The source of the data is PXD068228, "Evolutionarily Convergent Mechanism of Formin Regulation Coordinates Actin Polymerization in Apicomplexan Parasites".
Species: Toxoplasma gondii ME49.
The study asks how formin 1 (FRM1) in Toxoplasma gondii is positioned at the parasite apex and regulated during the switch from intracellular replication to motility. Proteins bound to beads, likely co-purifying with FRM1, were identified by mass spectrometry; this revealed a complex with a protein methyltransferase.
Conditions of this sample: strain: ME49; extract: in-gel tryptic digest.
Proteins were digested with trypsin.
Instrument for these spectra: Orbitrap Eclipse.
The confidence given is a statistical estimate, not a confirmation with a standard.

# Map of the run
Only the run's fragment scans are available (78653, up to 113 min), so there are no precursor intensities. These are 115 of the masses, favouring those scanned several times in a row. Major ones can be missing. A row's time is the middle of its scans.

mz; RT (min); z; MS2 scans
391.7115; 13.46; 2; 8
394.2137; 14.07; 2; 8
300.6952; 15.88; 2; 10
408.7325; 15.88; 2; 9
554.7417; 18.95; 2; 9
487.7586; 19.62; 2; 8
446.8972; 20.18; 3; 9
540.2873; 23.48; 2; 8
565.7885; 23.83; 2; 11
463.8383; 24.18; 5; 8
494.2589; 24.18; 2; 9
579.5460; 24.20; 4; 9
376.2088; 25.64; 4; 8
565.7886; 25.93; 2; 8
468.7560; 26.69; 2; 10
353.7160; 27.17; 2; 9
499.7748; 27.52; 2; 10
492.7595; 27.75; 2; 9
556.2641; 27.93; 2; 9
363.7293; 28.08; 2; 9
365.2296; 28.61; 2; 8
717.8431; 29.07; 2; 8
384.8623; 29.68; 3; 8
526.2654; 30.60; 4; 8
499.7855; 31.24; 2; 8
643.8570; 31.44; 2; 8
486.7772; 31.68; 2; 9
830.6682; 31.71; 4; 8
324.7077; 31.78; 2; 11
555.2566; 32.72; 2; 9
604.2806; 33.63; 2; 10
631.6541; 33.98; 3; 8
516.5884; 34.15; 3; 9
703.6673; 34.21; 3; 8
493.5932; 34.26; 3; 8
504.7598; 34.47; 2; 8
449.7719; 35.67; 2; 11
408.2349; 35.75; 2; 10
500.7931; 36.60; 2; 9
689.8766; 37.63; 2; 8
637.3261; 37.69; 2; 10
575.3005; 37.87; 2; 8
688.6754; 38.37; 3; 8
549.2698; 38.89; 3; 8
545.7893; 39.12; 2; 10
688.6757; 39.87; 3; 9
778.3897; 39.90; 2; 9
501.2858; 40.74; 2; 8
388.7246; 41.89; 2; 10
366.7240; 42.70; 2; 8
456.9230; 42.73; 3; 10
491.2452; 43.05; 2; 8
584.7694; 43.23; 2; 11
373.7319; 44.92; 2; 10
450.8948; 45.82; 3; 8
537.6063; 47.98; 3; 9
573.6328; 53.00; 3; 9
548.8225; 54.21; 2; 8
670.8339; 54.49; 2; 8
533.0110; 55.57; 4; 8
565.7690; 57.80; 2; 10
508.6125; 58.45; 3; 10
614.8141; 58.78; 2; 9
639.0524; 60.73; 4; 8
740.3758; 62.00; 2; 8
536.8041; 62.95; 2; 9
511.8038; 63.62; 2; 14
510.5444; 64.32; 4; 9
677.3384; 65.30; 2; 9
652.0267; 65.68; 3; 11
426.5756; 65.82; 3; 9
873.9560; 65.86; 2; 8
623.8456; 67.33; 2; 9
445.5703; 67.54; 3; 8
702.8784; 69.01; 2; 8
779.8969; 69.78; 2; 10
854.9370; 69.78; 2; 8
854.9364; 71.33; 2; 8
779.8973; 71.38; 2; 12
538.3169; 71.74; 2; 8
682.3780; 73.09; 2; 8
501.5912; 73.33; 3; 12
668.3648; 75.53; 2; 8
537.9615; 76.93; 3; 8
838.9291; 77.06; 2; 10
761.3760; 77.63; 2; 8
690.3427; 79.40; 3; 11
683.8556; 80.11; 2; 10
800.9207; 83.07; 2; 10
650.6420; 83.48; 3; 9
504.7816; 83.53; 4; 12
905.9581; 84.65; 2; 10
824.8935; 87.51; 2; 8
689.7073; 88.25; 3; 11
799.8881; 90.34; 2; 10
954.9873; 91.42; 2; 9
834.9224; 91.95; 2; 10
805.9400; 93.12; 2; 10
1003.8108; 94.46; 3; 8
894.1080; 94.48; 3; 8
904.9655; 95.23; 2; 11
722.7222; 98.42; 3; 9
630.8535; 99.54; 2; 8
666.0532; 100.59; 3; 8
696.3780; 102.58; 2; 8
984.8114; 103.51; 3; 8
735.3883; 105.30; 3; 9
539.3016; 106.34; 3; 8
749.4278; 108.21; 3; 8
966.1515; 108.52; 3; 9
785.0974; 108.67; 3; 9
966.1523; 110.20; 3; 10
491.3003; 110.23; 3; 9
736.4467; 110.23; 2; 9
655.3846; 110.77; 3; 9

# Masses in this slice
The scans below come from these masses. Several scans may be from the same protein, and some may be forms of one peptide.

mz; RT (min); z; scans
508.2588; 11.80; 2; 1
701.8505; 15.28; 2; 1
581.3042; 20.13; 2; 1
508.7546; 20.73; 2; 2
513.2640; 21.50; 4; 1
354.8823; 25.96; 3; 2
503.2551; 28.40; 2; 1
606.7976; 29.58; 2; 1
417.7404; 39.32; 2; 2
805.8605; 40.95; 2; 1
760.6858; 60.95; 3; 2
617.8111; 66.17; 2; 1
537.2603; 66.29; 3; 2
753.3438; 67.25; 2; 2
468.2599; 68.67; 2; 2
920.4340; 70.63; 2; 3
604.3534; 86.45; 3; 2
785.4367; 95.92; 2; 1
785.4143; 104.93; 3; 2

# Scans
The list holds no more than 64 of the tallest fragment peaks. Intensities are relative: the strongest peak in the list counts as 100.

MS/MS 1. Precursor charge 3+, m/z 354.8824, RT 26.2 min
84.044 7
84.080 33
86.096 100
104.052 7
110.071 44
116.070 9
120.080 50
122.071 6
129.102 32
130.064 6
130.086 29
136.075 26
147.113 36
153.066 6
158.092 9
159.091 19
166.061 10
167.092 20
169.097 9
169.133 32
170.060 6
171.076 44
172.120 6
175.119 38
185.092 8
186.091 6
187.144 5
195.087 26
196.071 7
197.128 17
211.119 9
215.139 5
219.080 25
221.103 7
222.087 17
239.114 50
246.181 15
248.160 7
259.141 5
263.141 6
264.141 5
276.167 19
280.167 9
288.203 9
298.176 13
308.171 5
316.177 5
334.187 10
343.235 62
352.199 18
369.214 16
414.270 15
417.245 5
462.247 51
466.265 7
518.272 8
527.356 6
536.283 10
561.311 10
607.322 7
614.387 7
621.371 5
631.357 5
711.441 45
Best candidate: LTHPSLAPVK, 99%
From: Glycogen debranching enzyme (TGME49_226910, S8EXR5)
Peak assignments: 147.113 = y1 +K; 246.181 = y2 +V; 343.235 = y3 +P; 172.120 = y3^2; 414.270 = y4 +A; 527.356 = y5 +L; 614.387 = y6 +S; 711.441 = y7 +P; 215.139 = b2 +LT; 352.199 = b3 +H; 536.283 = b5 +PS; 129.102 = y1-18; 130.086 = y1-17; 197.128 = b2-18; 334.187 = b3-18; 518.272 = b5-18; 631.357 = b6-18; 187.144 = a2; 280.167 = int(PSL-18); 298.176 = int(PSL); 369.214 = int(PSLA); 466.265 = int(PSLAP); 84.080 = imm. K-17; 86.096 = imm. L/I; 110.071 = imm. H

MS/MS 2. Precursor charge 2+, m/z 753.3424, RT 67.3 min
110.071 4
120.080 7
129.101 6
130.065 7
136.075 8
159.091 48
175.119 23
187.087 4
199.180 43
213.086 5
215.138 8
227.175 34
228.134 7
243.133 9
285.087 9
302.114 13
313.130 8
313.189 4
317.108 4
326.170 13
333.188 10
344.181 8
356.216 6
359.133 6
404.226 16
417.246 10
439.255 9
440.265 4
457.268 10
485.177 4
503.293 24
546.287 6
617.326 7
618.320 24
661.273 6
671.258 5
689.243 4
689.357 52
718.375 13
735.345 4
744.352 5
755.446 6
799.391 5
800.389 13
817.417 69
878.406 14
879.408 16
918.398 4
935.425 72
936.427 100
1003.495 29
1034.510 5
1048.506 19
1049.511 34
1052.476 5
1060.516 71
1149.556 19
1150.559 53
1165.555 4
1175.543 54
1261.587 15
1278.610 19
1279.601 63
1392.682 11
Best candidate: GSWDGWQADVAGTR, 99%
From: Glycogen debranching enzyme (TGME49_226910, S8EXR5)
Peak assignments: 175.119 = y1 +R; 333.188 = y3 +GT; 404.226 = y4 +A; 503.293 = y5 +V; 618.320 = y6 +D; 689.357 = y7 +A; 817.417 = y8 +Q; 1003.495 = y9 +W; 1060.516 = y10 +G; 1175.543 = y11 +D; 800.389 = y8-17; 313.130 = b3-18; 485.177 = b5-18; 671.258 = b6-18; 228.134 = int(VAG); 359.133 = int(WDG); 159.091 = imm. W
Probably co-isolated: ILETLGC[+57.0215]TAELER [z=2] - 227.175 = b2; 356.216 = b3; 417.246 = y3; 457.268 = b4; 546.287 = y4; 617.326 = y5; 718.375 = y6; 878.406 = y7; 935.425 = y8; 1048.506 = y9; 1149.556 = y10

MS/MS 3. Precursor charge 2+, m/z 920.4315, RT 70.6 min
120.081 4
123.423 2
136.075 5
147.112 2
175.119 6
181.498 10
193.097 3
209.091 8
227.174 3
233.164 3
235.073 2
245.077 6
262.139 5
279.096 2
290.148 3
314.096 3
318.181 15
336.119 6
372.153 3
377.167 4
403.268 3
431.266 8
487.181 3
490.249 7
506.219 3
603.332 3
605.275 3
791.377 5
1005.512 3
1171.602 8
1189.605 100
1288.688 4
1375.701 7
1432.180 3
Best candidate: GYDESVPSTLSVVSEDR, 99%
From: Glycogen debranching enzyme (TGME49_226910, S8EXR5)
Peak assignments: 175.119 = y1 +R; 290.148 = y2 +D; 506.219 = y4 +SE; 791.377 = y7 +SVV; 1005.512 = y9 +TL; 1189.605 = y11 +PS; 1288.688 = y12 +V; 1375.701 = y13 +S; 336.119 = b3 +GYD; 1171.602 = y11-18; 193.097 = a2; 245.077 = int(DE); 279.096 = int(YD); 136.075 = imm. Y

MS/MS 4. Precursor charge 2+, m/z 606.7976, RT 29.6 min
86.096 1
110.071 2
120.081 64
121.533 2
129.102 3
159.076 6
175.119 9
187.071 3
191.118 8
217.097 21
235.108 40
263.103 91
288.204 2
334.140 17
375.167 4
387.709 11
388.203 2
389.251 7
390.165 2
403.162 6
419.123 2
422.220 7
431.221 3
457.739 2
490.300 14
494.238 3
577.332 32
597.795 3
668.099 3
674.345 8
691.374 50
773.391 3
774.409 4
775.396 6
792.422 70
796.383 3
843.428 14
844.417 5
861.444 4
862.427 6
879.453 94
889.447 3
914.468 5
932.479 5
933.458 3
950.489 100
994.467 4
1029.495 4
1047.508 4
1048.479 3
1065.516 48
Best candidate: FDASTNSTTLR, 99%
From: Glycogen debranching enzyme (TGME49_226910, S8EXR5)
Peak assignments: 175.119 = y1 +R; 288.204 = y2 +L; 389.251 = y3 +T; 490.300 = y4 +T; 577.332 = y5 +S; 691.374 = y6 +N; 792.422 = y7 +T; 879.453 = y8 +S; 950.489 = y9 +A; 1065.516 = y10 +D; 263.103 = b2 +FD; 334.140 = b3 +A; 674.345 = y6-17; 774.409 = y7-18; 775.396 = y7-17; 387.709 = y7-18^2; 388.203 = y7-17^2; 861.444 = y8-18; 862.427 = y8-17; 431.221 = y8-18^2; 932.479 = y9-18; 933.458 = y9-17; 1047.508 = y10-18; 403.162 = b4-18; 235.108 = a2; 597.795 = precursor-18^2; 159.076 = int(AS); 187.071 = int(DA); 390.165 = int(STNS); 86.096 = imm. L/I; 120.081 = imm. F

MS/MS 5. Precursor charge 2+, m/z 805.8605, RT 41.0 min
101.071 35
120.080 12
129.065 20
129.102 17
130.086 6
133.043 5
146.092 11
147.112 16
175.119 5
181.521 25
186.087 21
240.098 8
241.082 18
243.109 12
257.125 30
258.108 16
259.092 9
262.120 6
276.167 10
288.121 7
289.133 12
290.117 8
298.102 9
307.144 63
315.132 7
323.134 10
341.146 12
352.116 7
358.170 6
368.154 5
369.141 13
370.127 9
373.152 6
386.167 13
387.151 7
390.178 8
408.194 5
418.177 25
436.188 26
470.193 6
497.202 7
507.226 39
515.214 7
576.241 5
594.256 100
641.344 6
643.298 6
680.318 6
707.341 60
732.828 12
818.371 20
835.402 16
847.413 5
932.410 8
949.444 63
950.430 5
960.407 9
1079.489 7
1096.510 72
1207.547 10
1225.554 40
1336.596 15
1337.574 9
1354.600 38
Best candidate: AGQEEFNQLSAEC[+57.0215]K, 99%
From: Glycogen debranching enzyme (TGME49_226910, S8EXR5)
Peak assignments: 147.112 = y1 +K; 307.144 = y2 +C[+57.0215]; 436.188 = y3 +E; 507.226 = y4 +A; 594.256 = y5 +S; 707.341 = y6 +L; 835.402 = y7 +Q; 949.444 = y8 +N; 1096.510 = y9 +F; 1225.554 = y10 +E; 1354.600 = y11 +E; 129.065 = b2 +AG; 257.125 = b3 +Q; 386.167 = b4 +E; 515.214 = b5 +E; 129.102 = y1-18; 130.086 = y1-17; 289.133 = y2-18; 290.117 = y2-17; 418.177 = y3-18; 576.241 = y5-18; 818.371 = y7-17; 932.410 = y8-17; 1079.489 = y9-17; 1207.547 = y10-18; 1336.596 = y11-18; 1337.574 = y11-17; 732.828 = y12-18^2; 240.098 = b3-17; 368.154 = b4-18; 369.141 = b4-17; 497.202 = b5-18; 101.071 = a2; 186.087 = int(GQ); 241.082 = int(EE-18); 243.109 = int(NQ); 258.108 = int(QE); 259.092 = int(EE); 262.120 = int(FN); 288.121 = int(SAE); 315.132 = int(GQE); 387.151 = int(QEE); 390.178 = int(FNQ); 120.080 = imm. F; 133.043 = imm. C(cam)

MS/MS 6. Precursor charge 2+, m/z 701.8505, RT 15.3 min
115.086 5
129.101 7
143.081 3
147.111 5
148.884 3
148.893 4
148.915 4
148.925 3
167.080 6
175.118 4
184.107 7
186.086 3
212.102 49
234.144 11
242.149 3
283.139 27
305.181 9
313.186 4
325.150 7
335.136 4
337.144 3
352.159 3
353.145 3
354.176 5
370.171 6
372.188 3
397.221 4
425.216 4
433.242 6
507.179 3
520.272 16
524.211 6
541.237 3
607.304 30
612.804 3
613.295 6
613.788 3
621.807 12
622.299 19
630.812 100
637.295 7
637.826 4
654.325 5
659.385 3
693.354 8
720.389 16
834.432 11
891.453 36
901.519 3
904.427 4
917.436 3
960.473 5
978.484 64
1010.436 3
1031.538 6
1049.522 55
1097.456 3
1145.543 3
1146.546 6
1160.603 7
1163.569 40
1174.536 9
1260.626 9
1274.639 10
Best candidate: AAPNASGNLSSQASK, 99%
From: Glycogen debranching enzyme (TGME49_226910, S8EXR5)
Peak assignments: 147.111 = y1 +K; 234.144 = y2 +S; 305.181 = y3 +A; 433.242 = y4 +Q; 520.272 = y5 +S; 607.304 = y6 +S; 720.389 = y7 +L; 834.432 = y8 +N; 891.453 = y9 +G; 978.484 = y10 +S; 1049.522 = y11 +A; 1163.569 = y12 +N; 1260.626 = y13 +P; 630.812 = y13^2; 143.081 = b2 +AA; 354.176 = b4 +PN; 425.216 = b5 +A; 129.101 = y1-18; 960.473 = y10-18; 1145.543 = y12-18; 1146.546 = y12-17; 621.807 = y13-18^2; 622.299 = y13-17^2; 337.144 = b4-17; 115.086 = a2; 397.221 = a5; 184.107 = int(PN-28); 186.086 = int(NA); 212.102 = int(PN); 283.139 = int(APN); 370.171 = int(PNAS); 372.188 = int(SGNL); 541.237 = int(PNASGN)

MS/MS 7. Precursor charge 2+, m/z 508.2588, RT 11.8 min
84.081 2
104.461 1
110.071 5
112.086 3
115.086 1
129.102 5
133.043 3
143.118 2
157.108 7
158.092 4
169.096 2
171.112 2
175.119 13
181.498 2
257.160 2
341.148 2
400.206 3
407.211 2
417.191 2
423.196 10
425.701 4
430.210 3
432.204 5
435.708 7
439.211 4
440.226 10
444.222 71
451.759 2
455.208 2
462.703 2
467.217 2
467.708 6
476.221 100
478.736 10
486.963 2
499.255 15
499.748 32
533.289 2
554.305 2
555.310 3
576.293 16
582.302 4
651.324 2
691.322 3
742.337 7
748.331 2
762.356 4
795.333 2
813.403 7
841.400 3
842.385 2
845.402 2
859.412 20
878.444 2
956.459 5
Best candidate: RPADAAC[+57.0215]VR, 99%
From: Glycogen debranching enzyme (TGME49_226910, S8EXR5)
Peak assignments: 175.119 = y1 +R; 576.293 = y5; 691.322 = y6 +D; 762.356 = y7 +A; 859.412 = y8 +P; 430.210 = y8^2; 440.226 = b4; 582.302 = b6 +AA; 742.337 = b7 +C[+57.0215]; 841.400 = b8 +V; 157.108 = y1-18; 158.092 = y1-17; 257.160 = y2-17; 417.191 = y3-17; 842.385 = y8-17; 423.196 = b4-17; 554.305 = a6; 813.403 = a8; 499.255 = precursor-18^2; 499.748 = precursor-17^2; 112.086 = imm. R-17; 133.043 = imm. C(cam)

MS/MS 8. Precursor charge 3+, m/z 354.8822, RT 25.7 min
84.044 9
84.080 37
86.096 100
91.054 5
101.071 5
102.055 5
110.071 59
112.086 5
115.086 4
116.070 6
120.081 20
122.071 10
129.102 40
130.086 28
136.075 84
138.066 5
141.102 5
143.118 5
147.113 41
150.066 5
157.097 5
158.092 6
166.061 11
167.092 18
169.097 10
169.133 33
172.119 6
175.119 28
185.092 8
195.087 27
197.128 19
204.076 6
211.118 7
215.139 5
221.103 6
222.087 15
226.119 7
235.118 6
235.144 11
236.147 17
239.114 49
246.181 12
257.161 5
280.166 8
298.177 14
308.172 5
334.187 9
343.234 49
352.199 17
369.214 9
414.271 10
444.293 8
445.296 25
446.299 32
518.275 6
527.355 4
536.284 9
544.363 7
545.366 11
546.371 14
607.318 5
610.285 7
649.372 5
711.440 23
The same precursor as scan 1 and at about the same time. Recurring here: that scan's b5, y1, y2, y3, y3^2, y4, y5 and y7.
Best candidate: LTHPSLAPVK, 99%
From: Glycogen debranching enzyme (TGME49_226910, S8EXR5)
Peak assignments: 147.113 = y1 +K; 246.181 = y2 +V; 343.234 = y3 +P; 172.119 = y3^2; 414.271 = y4 +A; 527.355 = y5 +L; 711.440 = y7 +PS; 215.139 = b2 +LT; 352.199 = b3 +H; 536.284 = b5 +PS; 649.372 = b6 +L; 129.102 = y1-18; 130.086 = y1-17; 197.128 = b2-18; 334.187 = b3-18; 518.275 = b5-18; 280.166 = int(PSL-18); 298.177 = int(PSL); 369.214 = int(PSLA); 84.080 = imm. K-17; 86.096 = imm. L/I; 110.071 = imm. H

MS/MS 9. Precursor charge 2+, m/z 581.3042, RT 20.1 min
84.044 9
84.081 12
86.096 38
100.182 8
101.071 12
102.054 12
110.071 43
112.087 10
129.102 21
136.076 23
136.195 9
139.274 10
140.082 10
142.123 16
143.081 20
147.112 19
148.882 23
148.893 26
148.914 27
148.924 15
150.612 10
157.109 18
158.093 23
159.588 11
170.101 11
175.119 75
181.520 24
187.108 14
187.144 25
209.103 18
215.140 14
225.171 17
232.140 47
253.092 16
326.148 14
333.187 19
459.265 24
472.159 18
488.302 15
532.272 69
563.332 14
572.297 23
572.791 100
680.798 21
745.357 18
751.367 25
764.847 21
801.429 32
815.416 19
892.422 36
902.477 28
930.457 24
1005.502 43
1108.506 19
Best candidate: RLFAPSEEGR, 99%
From: Glycogen debranching enzyme (TGME49_226910, S8EXR5)
Peak assignments: 175.119 = y1 +R; 232.140 = y2 +G; 745.357 = y7; 892.422 = y8 +F; 1005.502 = y9 +L; 488.302 = b4; 801.429 = b7 +PSE; 930.457 = b8 +E; 157.109 = y1-18; 158.093 = y1-17; 902.477 = a8; 572.297 = precursor-18^2; 572.791 = precursor-17^2; 84.044 = imm. E-18; 86.096 = imm. L/I; 102.054 = imm. E; 112.087 = imm. R-17

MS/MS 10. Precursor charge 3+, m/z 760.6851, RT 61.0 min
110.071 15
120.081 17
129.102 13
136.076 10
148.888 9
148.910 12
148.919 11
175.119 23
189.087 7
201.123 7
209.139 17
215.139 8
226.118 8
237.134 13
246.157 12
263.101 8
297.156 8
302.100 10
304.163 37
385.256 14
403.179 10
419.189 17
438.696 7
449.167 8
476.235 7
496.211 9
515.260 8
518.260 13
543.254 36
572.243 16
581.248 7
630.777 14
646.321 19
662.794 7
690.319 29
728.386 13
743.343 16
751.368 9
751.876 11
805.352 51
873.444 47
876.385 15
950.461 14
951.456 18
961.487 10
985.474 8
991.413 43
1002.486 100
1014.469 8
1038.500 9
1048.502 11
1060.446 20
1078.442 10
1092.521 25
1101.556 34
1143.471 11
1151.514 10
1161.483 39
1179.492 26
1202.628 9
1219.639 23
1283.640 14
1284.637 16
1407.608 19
Best candidate: REDAAFDADSTVELNQVDER, 99%
From: Glycogen debranching enzyme (TGME49_226910, S8EXR5)
Peak assignments: 175.119 = y1 +R; 304.163 = y2 +E; 419.189 = y3 +D; 518.260 = y4 +V; 646.321 = y5 +Q; 873.444 = y7 +LN; 1002.486 = y8 +E; 1101.556 = y9 +V; 543.254 = b5; 690.319 = b6 +F; 805.352 = b7 +D; 403.179 = b7^2; 876.385 = b8 +A; 438.696 = b8^2; 991.413 = b9 +D; 496.211 = b9^2; 1078.442 = b10 +S; 1179.492 = b11 +T; 1407.608 = b13 +VE; 1060.446 = b10-18; 1161.483 = b11-18; 581.248 = b11-18^2; 630.777 = b12-18^2; 515.260 = a5; 189.087 = int(ST); 201.123 = int(TV); 263.101 = int(FD); 302.100 = int(DAD); 449.167 = int(FDAD); 120.081 = imm. F

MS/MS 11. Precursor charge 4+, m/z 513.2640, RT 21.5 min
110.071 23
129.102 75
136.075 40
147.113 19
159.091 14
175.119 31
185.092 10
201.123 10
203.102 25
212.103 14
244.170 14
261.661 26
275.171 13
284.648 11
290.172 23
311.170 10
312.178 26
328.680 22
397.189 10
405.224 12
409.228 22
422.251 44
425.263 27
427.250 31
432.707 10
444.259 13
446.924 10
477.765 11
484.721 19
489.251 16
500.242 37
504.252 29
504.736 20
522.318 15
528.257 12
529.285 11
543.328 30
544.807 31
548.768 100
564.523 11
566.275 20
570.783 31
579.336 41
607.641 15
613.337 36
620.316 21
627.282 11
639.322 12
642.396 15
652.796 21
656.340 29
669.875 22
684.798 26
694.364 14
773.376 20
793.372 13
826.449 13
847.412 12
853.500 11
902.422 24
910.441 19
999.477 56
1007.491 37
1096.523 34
Best candidate: KGVHYAIGQPPEEDRPEK, 99%
From: Glycogen debranching enzyme (TGME49_226910, S8EXR5)
Peak assignments: 147.113 = y1 +K; 773.376 = y6; 902.422 = y7 +E; 999.477 = y8 +P; 500.242 = y8^2; 1096.523 = y9 +P; 548.768 = y9^2; 489.251 = y13^3; 422.251 = b4; 656.340 = b6 +YA; 328.680 = b6^2; 826.449 = b8 +IG; 477.765 = b9^2 +Q; 129.102 = y1-18; 405.224 = b4-17; 284.648 = b5-17^2; 639.322 = b6-17; 110.071 = imm. H; 136.075 = imm. Y

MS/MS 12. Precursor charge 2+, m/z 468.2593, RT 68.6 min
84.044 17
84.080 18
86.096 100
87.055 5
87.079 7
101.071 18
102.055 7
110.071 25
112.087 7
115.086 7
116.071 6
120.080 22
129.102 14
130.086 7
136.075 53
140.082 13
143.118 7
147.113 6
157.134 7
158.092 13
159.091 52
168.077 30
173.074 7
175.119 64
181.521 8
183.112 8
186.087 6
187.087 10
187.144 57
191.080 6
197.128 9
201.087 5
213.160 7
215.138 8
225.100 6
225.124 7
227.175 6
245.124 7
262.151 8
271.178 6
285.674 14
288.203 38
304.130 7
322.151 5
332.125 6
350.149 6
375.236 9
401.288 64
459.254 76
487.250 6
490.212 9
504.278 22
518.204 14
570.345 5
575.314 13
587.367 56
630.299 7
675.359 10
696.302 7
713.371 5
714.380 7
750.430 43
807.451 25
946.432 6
Best candidate: QGYWLLR, 99%
From: Glycogen debranching enzyme (TGME49_226910, S8EXR5)
Peak assignments: 175.119 = y1 +R; 288.203 = y2 +L; 401.288 = y3 +L; 587.367 = y4 +W; 750.430 = y5 +Y; 807.451 = y6 +G; 186.087 = b2 +QG; 271.178 = y2-17; 570.345 = y4-17; 285.674 = y4-17^2; 168.077 = b2-18; 332.125 = b3-17; 518.204 = b4-17; 630.299 = b5-18; 101.071 = a1; 158.092 = a2; 459.254 = precursor-18^2; 227.175 = int(LL); 350.149 = int(YW); 84.044 = imm. Q-17; 86.096 = imm. L/I; 112.087 = imm. R-17; 136.075 = imm. Y; 159.091 = imm. W
Probably co-isolated: KGWNLNLAEISR [z=3] - 262.151 = y2; 375.236 = y3; 504.278 = y4; 575.314 = y5; 713.371 = b6

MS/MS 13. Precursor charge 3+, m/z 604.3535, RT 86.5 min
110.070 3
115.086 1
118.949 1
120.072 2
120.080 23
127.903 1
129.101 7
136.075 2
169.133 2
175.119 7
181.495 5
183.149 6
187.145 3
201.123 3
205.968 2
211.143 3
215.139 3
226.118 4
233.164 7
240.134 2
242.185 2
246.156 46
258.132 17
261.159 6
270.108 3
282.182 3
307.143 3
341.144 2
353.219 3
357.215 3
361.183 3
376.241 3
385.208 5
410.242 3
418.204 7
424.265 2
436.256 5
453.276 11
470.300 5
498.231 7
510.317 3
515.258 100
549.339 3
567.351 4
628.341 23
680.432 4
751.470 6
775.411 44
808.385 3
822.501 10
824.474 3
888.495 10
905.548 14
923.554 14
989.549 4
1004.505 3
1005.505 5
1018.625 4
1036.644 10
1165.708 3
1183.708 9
Best candidate: IKEVPLAATLFIPGDAR, 99%
From: Glycogen debranching enzyme (TGME49_226910, S8EXR5)
Peak assignments: 175.119 = y1 +R; 246.156 = y2 +A; 361.183 = y3 +D; 418.204 = y4 +G; 515.258 = y5 +P; 258.132 = y5^2; 628.341 = y6 +I; 775.411 = y7 +F; 888.495 = y8 +L; 989.549 = y9 +T; 242.185 = b2 +IK; 470.300 = b4 +EV; 567.351 = b5 +P; 680.432 = b6 +L; 751.470 = b7 +A; 376.241 = b7^2; 822.501 = b8 +A; 923.554 = b9 +T; 1036.644 = b10 +L; 1183.708 = b11 +F; 498.231 = y5-17; 353.219 = b3-18; 453.276 = b4-17; 549.339 = b5-18; 905.548 = b9-18; 1018.625 = b10-18; 510.317 = b10-17^2; 1165.708 = b11-18; 183.149 = int(PL-28); 187.145 = int(TL-28); 211.143 = int(PL); 215.139 = int(TL); 233.164 = int(LF-28); 261.159 = int(LF); 270.108 = int(PGD); 282.182 = int(PLA); 341.144 = int(PGDA); 357.215 = int(KEV); 120.080 = imm. F

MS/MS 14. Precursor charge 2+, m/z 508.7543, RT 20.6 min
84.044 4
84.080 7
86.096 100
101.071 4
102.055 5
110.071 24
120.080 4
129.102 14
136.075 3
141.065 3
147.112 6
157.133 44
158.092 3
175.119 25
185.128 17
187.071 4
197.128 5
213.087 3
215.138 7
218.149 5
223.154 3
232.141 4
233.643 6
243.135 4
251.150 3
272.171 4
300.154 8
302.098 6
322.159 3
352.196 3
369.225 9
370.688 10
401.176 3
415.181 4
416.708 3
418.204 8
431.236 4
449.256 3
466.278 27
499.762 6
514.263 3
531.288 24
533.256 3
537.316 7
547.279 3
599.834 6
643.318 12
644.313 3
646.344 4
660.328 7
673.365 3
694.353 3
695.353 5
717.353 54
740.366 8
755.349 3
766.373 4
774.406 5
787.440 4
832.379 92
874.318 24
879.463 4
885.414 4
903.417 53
Best candidate: LADGELQDR, 99%
From: Glycogen debranching enzyme (TGME49_226910, S8EXR5)
Peak assignments: 175.119 = y1 +R; 418.204 = y3 +QD; 531.288 = y4 +L; 660.328 = y5 +E; 717.353 = y6 +G; 832.379 = y7 +D; 903.417 = y8 +A; 185.128 = b2 +LA; 300.154 = b3 +D; 158.092 = y1-17; 401.176 = y3-17; 514.263 = y4-17; 322.159 = y5-17^2; 885.414 = y8-18; 157.133 = a2; 187.071 = int(AD); 215.138 = int(EL-28); 243.135 = int(EL); 302.098 = int(DGE); 415.181 = int(DGEL); 84.044 = imm. E-18; 86.096 = imm. L/I; 101.071 = imm. Q; 102.055 = imm. E

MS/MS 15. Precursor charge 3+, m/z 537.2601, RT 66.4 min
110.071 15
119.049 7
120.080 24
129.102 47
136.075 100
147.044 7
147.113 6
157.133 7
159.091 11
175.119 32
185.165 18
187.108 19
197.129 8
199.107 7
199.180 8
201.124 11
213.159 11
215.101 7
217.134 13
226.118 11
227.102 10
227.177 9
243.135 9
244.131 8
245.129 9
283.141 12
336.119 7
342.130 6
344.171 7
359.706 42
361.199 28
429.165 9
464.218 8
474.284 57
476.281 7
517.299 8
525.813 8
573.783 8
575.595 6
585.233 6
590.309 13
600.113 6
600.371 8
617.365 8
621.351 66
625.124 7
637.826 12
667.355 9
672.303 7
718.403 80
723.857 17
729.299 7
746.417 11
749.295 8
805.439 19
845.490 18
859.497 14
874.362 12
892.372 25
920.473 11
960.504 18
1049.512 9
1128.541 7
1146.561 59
Best candidate: YGDKPEDSPFLWR, 99%
From: Glycogen debranching enzyme (TGME49_226910, S8EXR5)
Peak assignments: 175.119 = y1 +R; 361.199 = y2 +W; 474.284 = y3 +L; 621.351 = y4 +F; 718.403 = y5 +P; 359.706 = y5^2; 805.439 = y6 +S; 920.473 = y7 +D; 1049.512 = y8 +E; 1146.561 = y9 +P; 573.783 = y9^2; 637.826 = y10^2 +K; 723.857 = y12^2 +GD; 336.119 = b3 +YGD; 464.218 = b4 +K; 892.372 = b8; 344.171 = y2-17; 1128.541 = y9-18; 672.303 = b6-18; 874.362 = b8-18; 199.107 = int(PE-28); 217.134 = int(PF-28); 227.102 = int(PE); 244.131 = int(DK); 245.129 = int(PF); 342.130 = int(PED); 429.165 = int(PEDS); 120.080 = imm. F; 136.075 = imm. Y; 159.091 = imm. W

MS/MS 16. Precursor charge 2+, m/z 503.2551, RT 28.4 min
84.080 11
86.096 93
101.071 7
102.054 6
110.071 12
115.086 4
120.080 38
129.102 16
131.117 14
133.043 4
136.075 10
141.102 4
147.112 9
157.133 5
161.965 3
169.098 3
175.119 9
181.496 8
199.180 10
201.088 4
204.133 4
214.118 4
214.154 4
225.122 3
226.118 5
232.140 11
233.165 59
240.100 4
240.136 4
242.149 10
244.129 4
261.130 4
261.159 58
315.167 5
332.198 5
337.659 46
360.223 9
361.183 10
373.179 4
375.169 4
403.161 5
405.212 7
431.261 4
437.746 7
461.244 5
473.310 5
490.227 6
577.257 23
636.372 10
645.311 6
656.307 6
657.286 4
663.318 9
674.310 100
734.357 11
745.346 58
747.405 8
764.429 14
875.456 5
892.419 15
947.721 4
Compared with scan 9, this peptide measures about 156.10 Da lighter. Shared peaks include that scan's y1, y2, y7 and y8. Shifted by that mass: scan 9's b4 to 332.198 (b3 here).
Best candidate: LFAPSEEGR, 99%
From: Glycogen debranching enzyme (TGME49_226910, S8EXR5)
Peak assignments: 175.119 = y1 +R; 232.140 = y2 +G; 361.183 = y3 +E; 490.227 = y4 +E; 577.257 = y5 +S; 674.310 = y6 +P; 337.659 = y6^2; 745.346 = y7 +A; 373.179 = y7^2; 892.419 = y8 +F; 261.159 = b2 +LF; 332.198 = b3 +A; 657.286 = y6-17; 233.165 = a2; 141.102 = int(AP-28); 169.098 = int(AP); 86.096 = imm. L/I; 102.054 = imm. E; 120.080 = imm. F
Probably co-isolated: LQQYLVNK [z=2] - 147.112 = y1; 242.149 = b2; 360.223 = y3; 473.310 = y4; 636.372 = y5; 764.429 = y6

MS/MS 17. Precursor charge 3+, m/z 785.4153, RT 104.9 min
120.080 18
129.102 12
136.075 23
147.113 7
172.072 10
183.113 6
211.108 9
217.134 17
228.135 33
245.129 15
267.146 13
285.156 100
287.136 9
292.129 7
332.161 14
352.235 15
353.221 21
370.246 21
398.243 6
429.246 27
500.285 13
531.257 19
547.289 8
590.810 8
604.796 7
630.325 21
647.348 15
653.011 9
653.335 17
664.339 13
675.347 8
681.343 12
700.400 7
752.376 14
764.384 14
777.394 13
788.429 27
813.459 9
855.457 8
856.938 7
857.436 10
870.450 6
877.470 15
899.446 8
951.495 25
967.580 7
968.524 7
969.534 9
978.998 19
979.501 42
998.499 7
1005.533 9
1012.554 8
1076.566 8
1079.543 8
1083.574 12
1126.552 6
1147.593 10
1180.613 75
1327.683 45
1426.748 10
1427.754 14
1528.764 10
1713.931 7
Best candidate: INGLPFSAQVFPDLAHFAPNAK, 99%
From: Glycogen debranching enzyme (TGME49_226910, S8EXR5)
Peak assignments: 147.113 = y1 +K; 429.246 = y4 +PNA; 500.285 = y5 +A; 647.348 = y6 +F; 855.457 = y8 +AH; 968.524 = y9 +L; 1083.574 = y10 +D; 1180.613 = y11 +P; 590.810 = y11^2; 1327.683 = y12 +F; 664.339 = y12^2; 1426.748 = y13 +V; 856.938 = y16^2 +SAQ; 978.998 = y18^2 +PF; 228.135 = b2 +IN; 285.156 = b3 +G; 398.243 = b4 +L; 129.102 = y1-18; 630.325 = y6-17; 951.495 = y9-17; 211.108 = b2-17; 267.146 = b3-18; 370.246 = a4; 172.072 = int(NG); 217.134 = int(PF-28); 245.129 = int(PF); 287.136 = int(SAQ); 332.161 = int(PFS); 531.257 = int(PFSAQ); 120.080 = imm. F; 857.436 = y16^2 M+1; 979.501 = y18^2 M+1; 1427.754 = y13 M+1

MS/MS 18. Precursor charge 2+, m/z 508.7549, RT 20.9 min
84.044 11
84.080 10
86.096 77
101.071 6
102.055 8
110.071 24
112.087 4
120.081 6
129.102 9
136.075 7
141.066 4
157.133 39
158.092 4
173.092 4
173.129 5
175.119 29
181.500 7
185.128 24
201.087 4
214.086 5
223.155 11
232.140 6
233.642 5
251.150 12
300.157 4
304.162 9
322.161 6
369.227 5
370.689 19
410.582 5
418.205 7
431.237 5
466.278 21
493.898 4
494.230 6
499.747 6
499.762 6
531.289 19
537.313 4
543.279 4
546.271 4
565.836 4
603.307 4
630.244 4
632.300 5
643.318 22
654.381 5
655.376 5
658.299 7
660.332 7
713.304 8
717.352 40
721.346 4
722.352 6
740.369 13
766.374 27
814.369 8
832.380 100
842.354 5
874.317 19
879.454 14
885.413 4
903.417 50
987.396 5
The same precursor as scan 14 and at about the same time. The peaks in common include that scan's b3, y1, y3, y4, y5, y6, y7 and y8.
Best candidate: LADGELQDR, 99%
From: Glycogen debranching enzyme (TGME49_226910, S8EXR5)
Peak assignments: 175.119 = y1 +R; 418.205 = y3 +QD; 531.289 = y4 +L; 660.332 = y5 +E; 717.352 = y6 +G; 832.380 = y7 +D; 903.417 = y8 +A; 185.128 = b2 +LA; 300.157 = b3 +D; 158.092 = y1-17; 814.369 = y7-18; 885.413 = y8-18; 157.133 = a2; 499.747 = precursor-18^2; 84.044 = imm. E-18; 86.096 = imm. L/I; 101.071 = imm. Q; 102.055 = imm. E; 112.087 = imm. R-17

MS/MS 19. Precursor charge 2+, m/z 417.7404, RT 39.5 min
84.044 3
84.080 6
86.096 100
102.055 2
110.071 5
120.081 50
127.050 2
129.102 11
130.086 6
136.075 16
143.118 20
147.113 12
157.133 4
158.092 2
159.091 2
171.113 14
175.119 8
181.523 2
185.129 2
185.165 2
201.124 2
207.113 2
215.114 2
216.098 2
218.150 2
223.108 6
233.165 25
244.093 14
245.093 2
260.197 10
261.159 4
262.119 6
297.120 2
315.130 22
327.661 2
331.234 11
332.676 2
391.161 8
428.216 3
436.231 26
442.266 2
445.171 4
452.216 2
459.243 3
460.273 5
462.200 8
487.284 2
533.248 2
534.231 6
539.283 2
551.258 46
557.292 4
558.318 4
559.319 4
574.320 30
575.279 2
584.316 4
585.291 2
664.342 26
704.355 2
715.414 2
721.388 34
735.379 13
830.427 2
Best candidate: LFNEALK, 99%
From: Glycogen debranching enzyme (TGME49_226910, S8EXR5)
Peak assignments: 147.113 = y1 +K; 260.197 = y2 +L; 331.234 = y3 +A; 460.273 = y4 +E; 574.320 = y5 +N; 721.388 = y6 +F; 261.159 = b2 +LF; 575.279 = b5 +NEA; 129.102 = y1-18; 130.086 = y1-17; 442.266 = y4-18; 557.292 = y5-17; 704.355 = y6-17; 233.165 = a2; 157.133 = int(AL-28); 185.129 = int(AL); 216.098 = int(NE-28); 244.093 = int(NE); 262.119 = int(FN); 297.120 = int(NEA-18); 315.130 = int(NEA); 391.161 = int(FNE); 428.216 = int(NEAL); 462.200 = int(FNEA); 84.044 = imm. E-18; 84.080 = imm. K-17; 86.096 = imm. L/I; 102.055 = imm. E; 120.081 = imm. F

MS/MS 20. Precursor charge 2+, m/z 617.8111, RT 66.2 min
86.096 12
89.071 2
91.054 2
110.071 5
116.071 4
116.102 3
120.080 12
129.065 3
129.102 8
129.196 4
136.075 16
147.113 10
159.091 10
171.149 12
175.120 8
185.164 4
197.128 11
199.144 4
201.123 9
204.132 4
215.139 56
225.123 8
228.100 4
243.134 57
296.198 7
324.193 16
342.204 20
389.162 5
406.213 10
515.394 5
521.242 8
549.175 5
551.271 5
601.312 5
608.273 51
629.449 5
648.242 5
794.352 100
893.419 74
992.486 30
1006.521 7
Best candidate: ELVVWSDC[+57.0215]VK, 99%
From: Glycogen debranching enzyme (TGME49_226910, S8EXR5)
Peak assignments: 147.113 = y1 +K; 406.213 = y3 +C[+57.0215]V; 521.242 = y4 +D; 608.273 = y5 +S; 794.352 = y6 +W; 893.419 = y7 +V; 992.486 = y8 +V; 243.134 = b2 +EL; 342.204 = b3 +V; 129.102 = y1-18; 389.162 = y6-17^2; 225.123 = b2-18; 324.193 = b3-18; 215.139 = a2; 171.149 = int(VV-28); 199.144 = int(VV); 549.175 = int(WSDC[+57.0215]); 86.096 = imm. L/I; 159.091 = imm. W

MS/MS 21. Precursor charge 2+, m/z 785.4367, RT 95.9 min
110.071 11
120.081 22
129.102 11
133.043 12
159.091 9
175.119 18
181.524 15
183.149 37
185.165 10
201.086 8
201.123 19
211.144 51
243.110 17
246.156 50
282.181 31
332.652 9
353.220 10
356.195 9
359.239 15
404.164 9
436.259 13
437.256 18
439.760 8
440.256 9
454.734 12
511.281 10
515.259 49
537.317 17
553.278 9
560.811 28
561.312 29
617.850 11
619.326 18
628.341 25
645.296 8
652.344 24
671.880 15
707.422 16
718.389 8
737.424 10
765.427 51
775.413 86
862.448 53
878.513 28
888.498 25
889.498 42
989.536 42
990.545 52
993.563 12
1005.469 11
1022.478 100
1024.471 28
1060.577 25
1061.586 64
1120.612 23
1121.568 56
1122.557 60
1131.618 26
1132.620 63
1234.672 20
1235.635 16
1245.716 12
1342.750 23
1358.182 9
Relative to scan 13, this peptide measures about 241.18 Da lighter. The peaks in common include scan 13's y1, y2, y5, y6, y7, y8 and y9.
Best candidate: EVPLAATLFIPGDAR, 99%
From: Glycogen debranching enzyme (TGME49_226910, S8EXR5)
Peak assignments: 175.119 = y1 +R; 246.156 = y2 +A; 515.259 = y5 +PGD; 628.341 = y6 +I; 775.413 = y7 +F; 888.498 = y8 +L; 989.536 = y9 +T; 1060.577 = y10 +A; 1131.618 = y11 +A; 201.123 = a2; 282.181 = int(PLA); 353.220 = int(PLAA); 120.081 = imm. F

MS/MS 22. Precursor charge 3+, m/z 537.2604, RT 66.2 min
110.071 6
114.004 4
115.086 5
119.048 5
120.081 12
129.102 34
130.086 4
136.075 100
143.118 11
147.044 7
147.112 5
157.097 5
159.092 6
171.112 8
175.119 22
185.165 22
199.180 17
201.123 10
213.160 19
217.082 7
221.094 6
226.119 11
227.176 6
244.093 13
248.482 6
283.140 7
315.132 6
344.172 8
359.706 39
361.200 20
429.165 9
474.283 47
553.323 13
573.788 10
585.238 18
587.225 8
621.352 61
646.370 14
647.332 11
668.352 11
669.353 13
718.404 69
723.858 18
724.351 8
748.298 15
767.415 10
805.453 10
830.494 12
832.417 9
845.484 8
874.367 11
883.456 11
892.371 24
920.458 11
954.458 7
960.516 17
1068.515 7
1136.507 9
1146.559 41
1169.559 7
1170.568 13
Same precursor as scan 15 and at about the same time. Recurring here: that scan's y3, y4, y5, y5^2, y7, y9, y9^2 and y12^2.
Best candidate: YGDKPEDSPFLWR, 99%
From: Glycogen debranching enzyme (TGME49_226910, S8EXR5)
Peak assignments: 175.119 = y1 +R; 361.200 = y2 +W; 474.283 = y3 +L; 621.352 = y4 +F; 718.404 = y5 +P; 359.706 = y5^2; 920.458 = y7 +DS; 1146.559 = y9 +PE; 573.788 = y9^2; 723.858 = y12^2 +GDK; 221.094 = b2 +YG; 892.371 = b8; 1136.507 = b10 +PF; 344.172 = y2-17; 874.367 = b8-18; 429.165 = int(PEDS); 120.081 = imm. F; 136.075 = imm. Y; 159.092 = imm. W

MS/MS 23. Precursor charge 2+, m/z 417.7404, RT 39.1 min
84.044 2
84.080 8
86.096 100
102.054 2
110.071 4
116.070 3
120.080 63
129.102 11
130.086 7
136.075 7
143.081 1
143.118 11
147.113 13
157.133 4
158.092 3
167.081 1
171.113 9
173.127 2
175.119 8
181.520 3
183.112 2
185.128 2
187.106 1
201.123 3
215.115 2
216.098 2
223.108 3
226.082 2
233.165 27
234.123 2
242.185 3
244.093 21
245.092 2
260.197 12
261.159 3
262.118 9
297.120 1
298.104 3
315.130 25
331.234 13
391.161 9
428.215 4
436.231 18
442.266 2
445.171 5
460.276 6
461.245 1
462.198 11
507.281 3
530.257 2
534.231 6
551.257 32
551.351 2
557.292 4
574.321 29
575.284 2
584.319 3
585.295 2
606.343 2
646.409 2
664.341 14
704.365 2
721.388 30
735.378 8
The same precursor as scan 19 and at about the same time. The peaks in common include that scan's b2, b5, y1, y2, y3, y4, y5 and y6.
Best candidate: LFNEALK, 99%
From: Glycogen debranching enzyme (TGME49_226910, S8EXR5)
Peak assignments: 147.113 = y1 +K; 260.197 = y2 +L; 331.234 = y3 +A; 460.276 = y4 +E; 574.321 = y5 +N; 721.388 = y6 +F; 261.159 = b2 +LF; 575.284 = b5 +NEA; 129.102 = y1-18; 130.086 = y1-17; 242.185 = y2-18; 442.266 = y4-18; 557.292 = y5-17; 704.365 = y6-17; 233.165 = a2; 157.133 = int(AL-28); 185.128 = int(AL); 216.098 = int(NE-28); 226.082 = int(NE-18); 234.123 = int(FN-28); 244.093 = int(NE); 262.118 = int(FN); 297.120 = int(NEA-18); 315.130 = int(NEA); 391.161 = int(FNE); 428.215 = int(NEAL); 462.198 = int(FNEA); 84.044 = imm. E-18; 84.080 = imm. K-17; 86.096 = imm. L/I; 102.054 = imm. E; 120.080 = imm. F

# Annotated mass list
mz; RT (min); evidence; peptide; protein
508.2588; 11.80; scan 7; RPADAAC[+57.0215]VR; Glycogen debranching enzyme (S8EXR5)
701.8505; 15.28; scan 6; AAPNASGNLSSQASK; Glycogen debranching enzyme (S8EXR5)
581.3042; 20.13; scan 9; RLFAPSEEGR; Glycogen debranching enzyme (S8EXR5)
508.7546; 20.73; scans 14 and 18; LADGELQDR; Glycogen debranching enzyme (S8EXR5)
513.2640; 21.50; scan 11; KGVHYAIGQPPEEDRPEK; Glycogen debranching enzyme (S8EXR5)
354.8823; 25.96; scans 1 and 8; LTHPSLAPVK; Glycogen debranching enzyme (S8EXR5)
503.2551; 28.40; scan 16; LFAPSEEGR; Glycogen debranching enzyme (S8EXR5)
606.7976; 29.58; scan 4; FDASTNSTTLR; Glycogen debranching enzyme (S8EXR5)
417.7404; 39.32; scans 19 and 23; LFNEALK; Glycogen debranching enzyme (S8EXR5)
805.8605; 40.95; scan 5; AGQEEFNQLSAEC[+57.0215]K; Glycogen debranching enzyme (S8EXR5)
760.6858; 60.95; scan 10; REDAAFDADSTVELNQVDER; Glycogen debranching enzyme (S8EXR5)
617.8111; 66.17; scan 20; ELVVWSDC[+57.0215]VK; Glycogen debranching enzyme (S8EXR5)
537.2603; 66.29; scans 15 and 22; YGDKPEDSPFLWR; Glycogen debranching enzyme (S8EXR5)
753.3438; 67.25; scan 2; GSWDGWQADVAGTR; Glycogen debranching enzyme (S8EXR5)
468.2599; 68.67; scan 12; QGYWLLR; Glycogen debranching enzyme (S8EXR5)
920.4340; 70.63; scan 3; GYDESVPSTLSVVSEDR; Glycogen debranching enzyme (S8EXR5)
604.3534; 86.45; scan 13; IKEVPLAATLFIPGDAR; Glycogen debranching enzyme (S8EXR5)
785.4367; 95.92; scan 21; EVPLAATLFIPGDAR; Glycogen debranching enzyme (S8EXR5)
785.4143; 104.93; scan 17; INGLPFSAQVFPDLAHFAPNAK; Glycogen debranching enzyme (S8EXR5)

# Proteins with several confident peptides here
- Scans 1, 2, 3, 4, 5, 6, 7, 8, 9, 10, 11, 12, 13, 14, 15, 16, 17, 18, 19, 20, 21, 22 and 23: 19 peptides of Glycogen debranching enzyme (TGME49_226910, S8EXR5). These scans cover residues 401-416, 435-444, 543-552, 555-567, 680-703, 708-727, 803-819, 887-900, 913-930, 993-1006, 1050-1066, 1076-1108, 1234-1240 and 1246-1255 of its 1882 residues.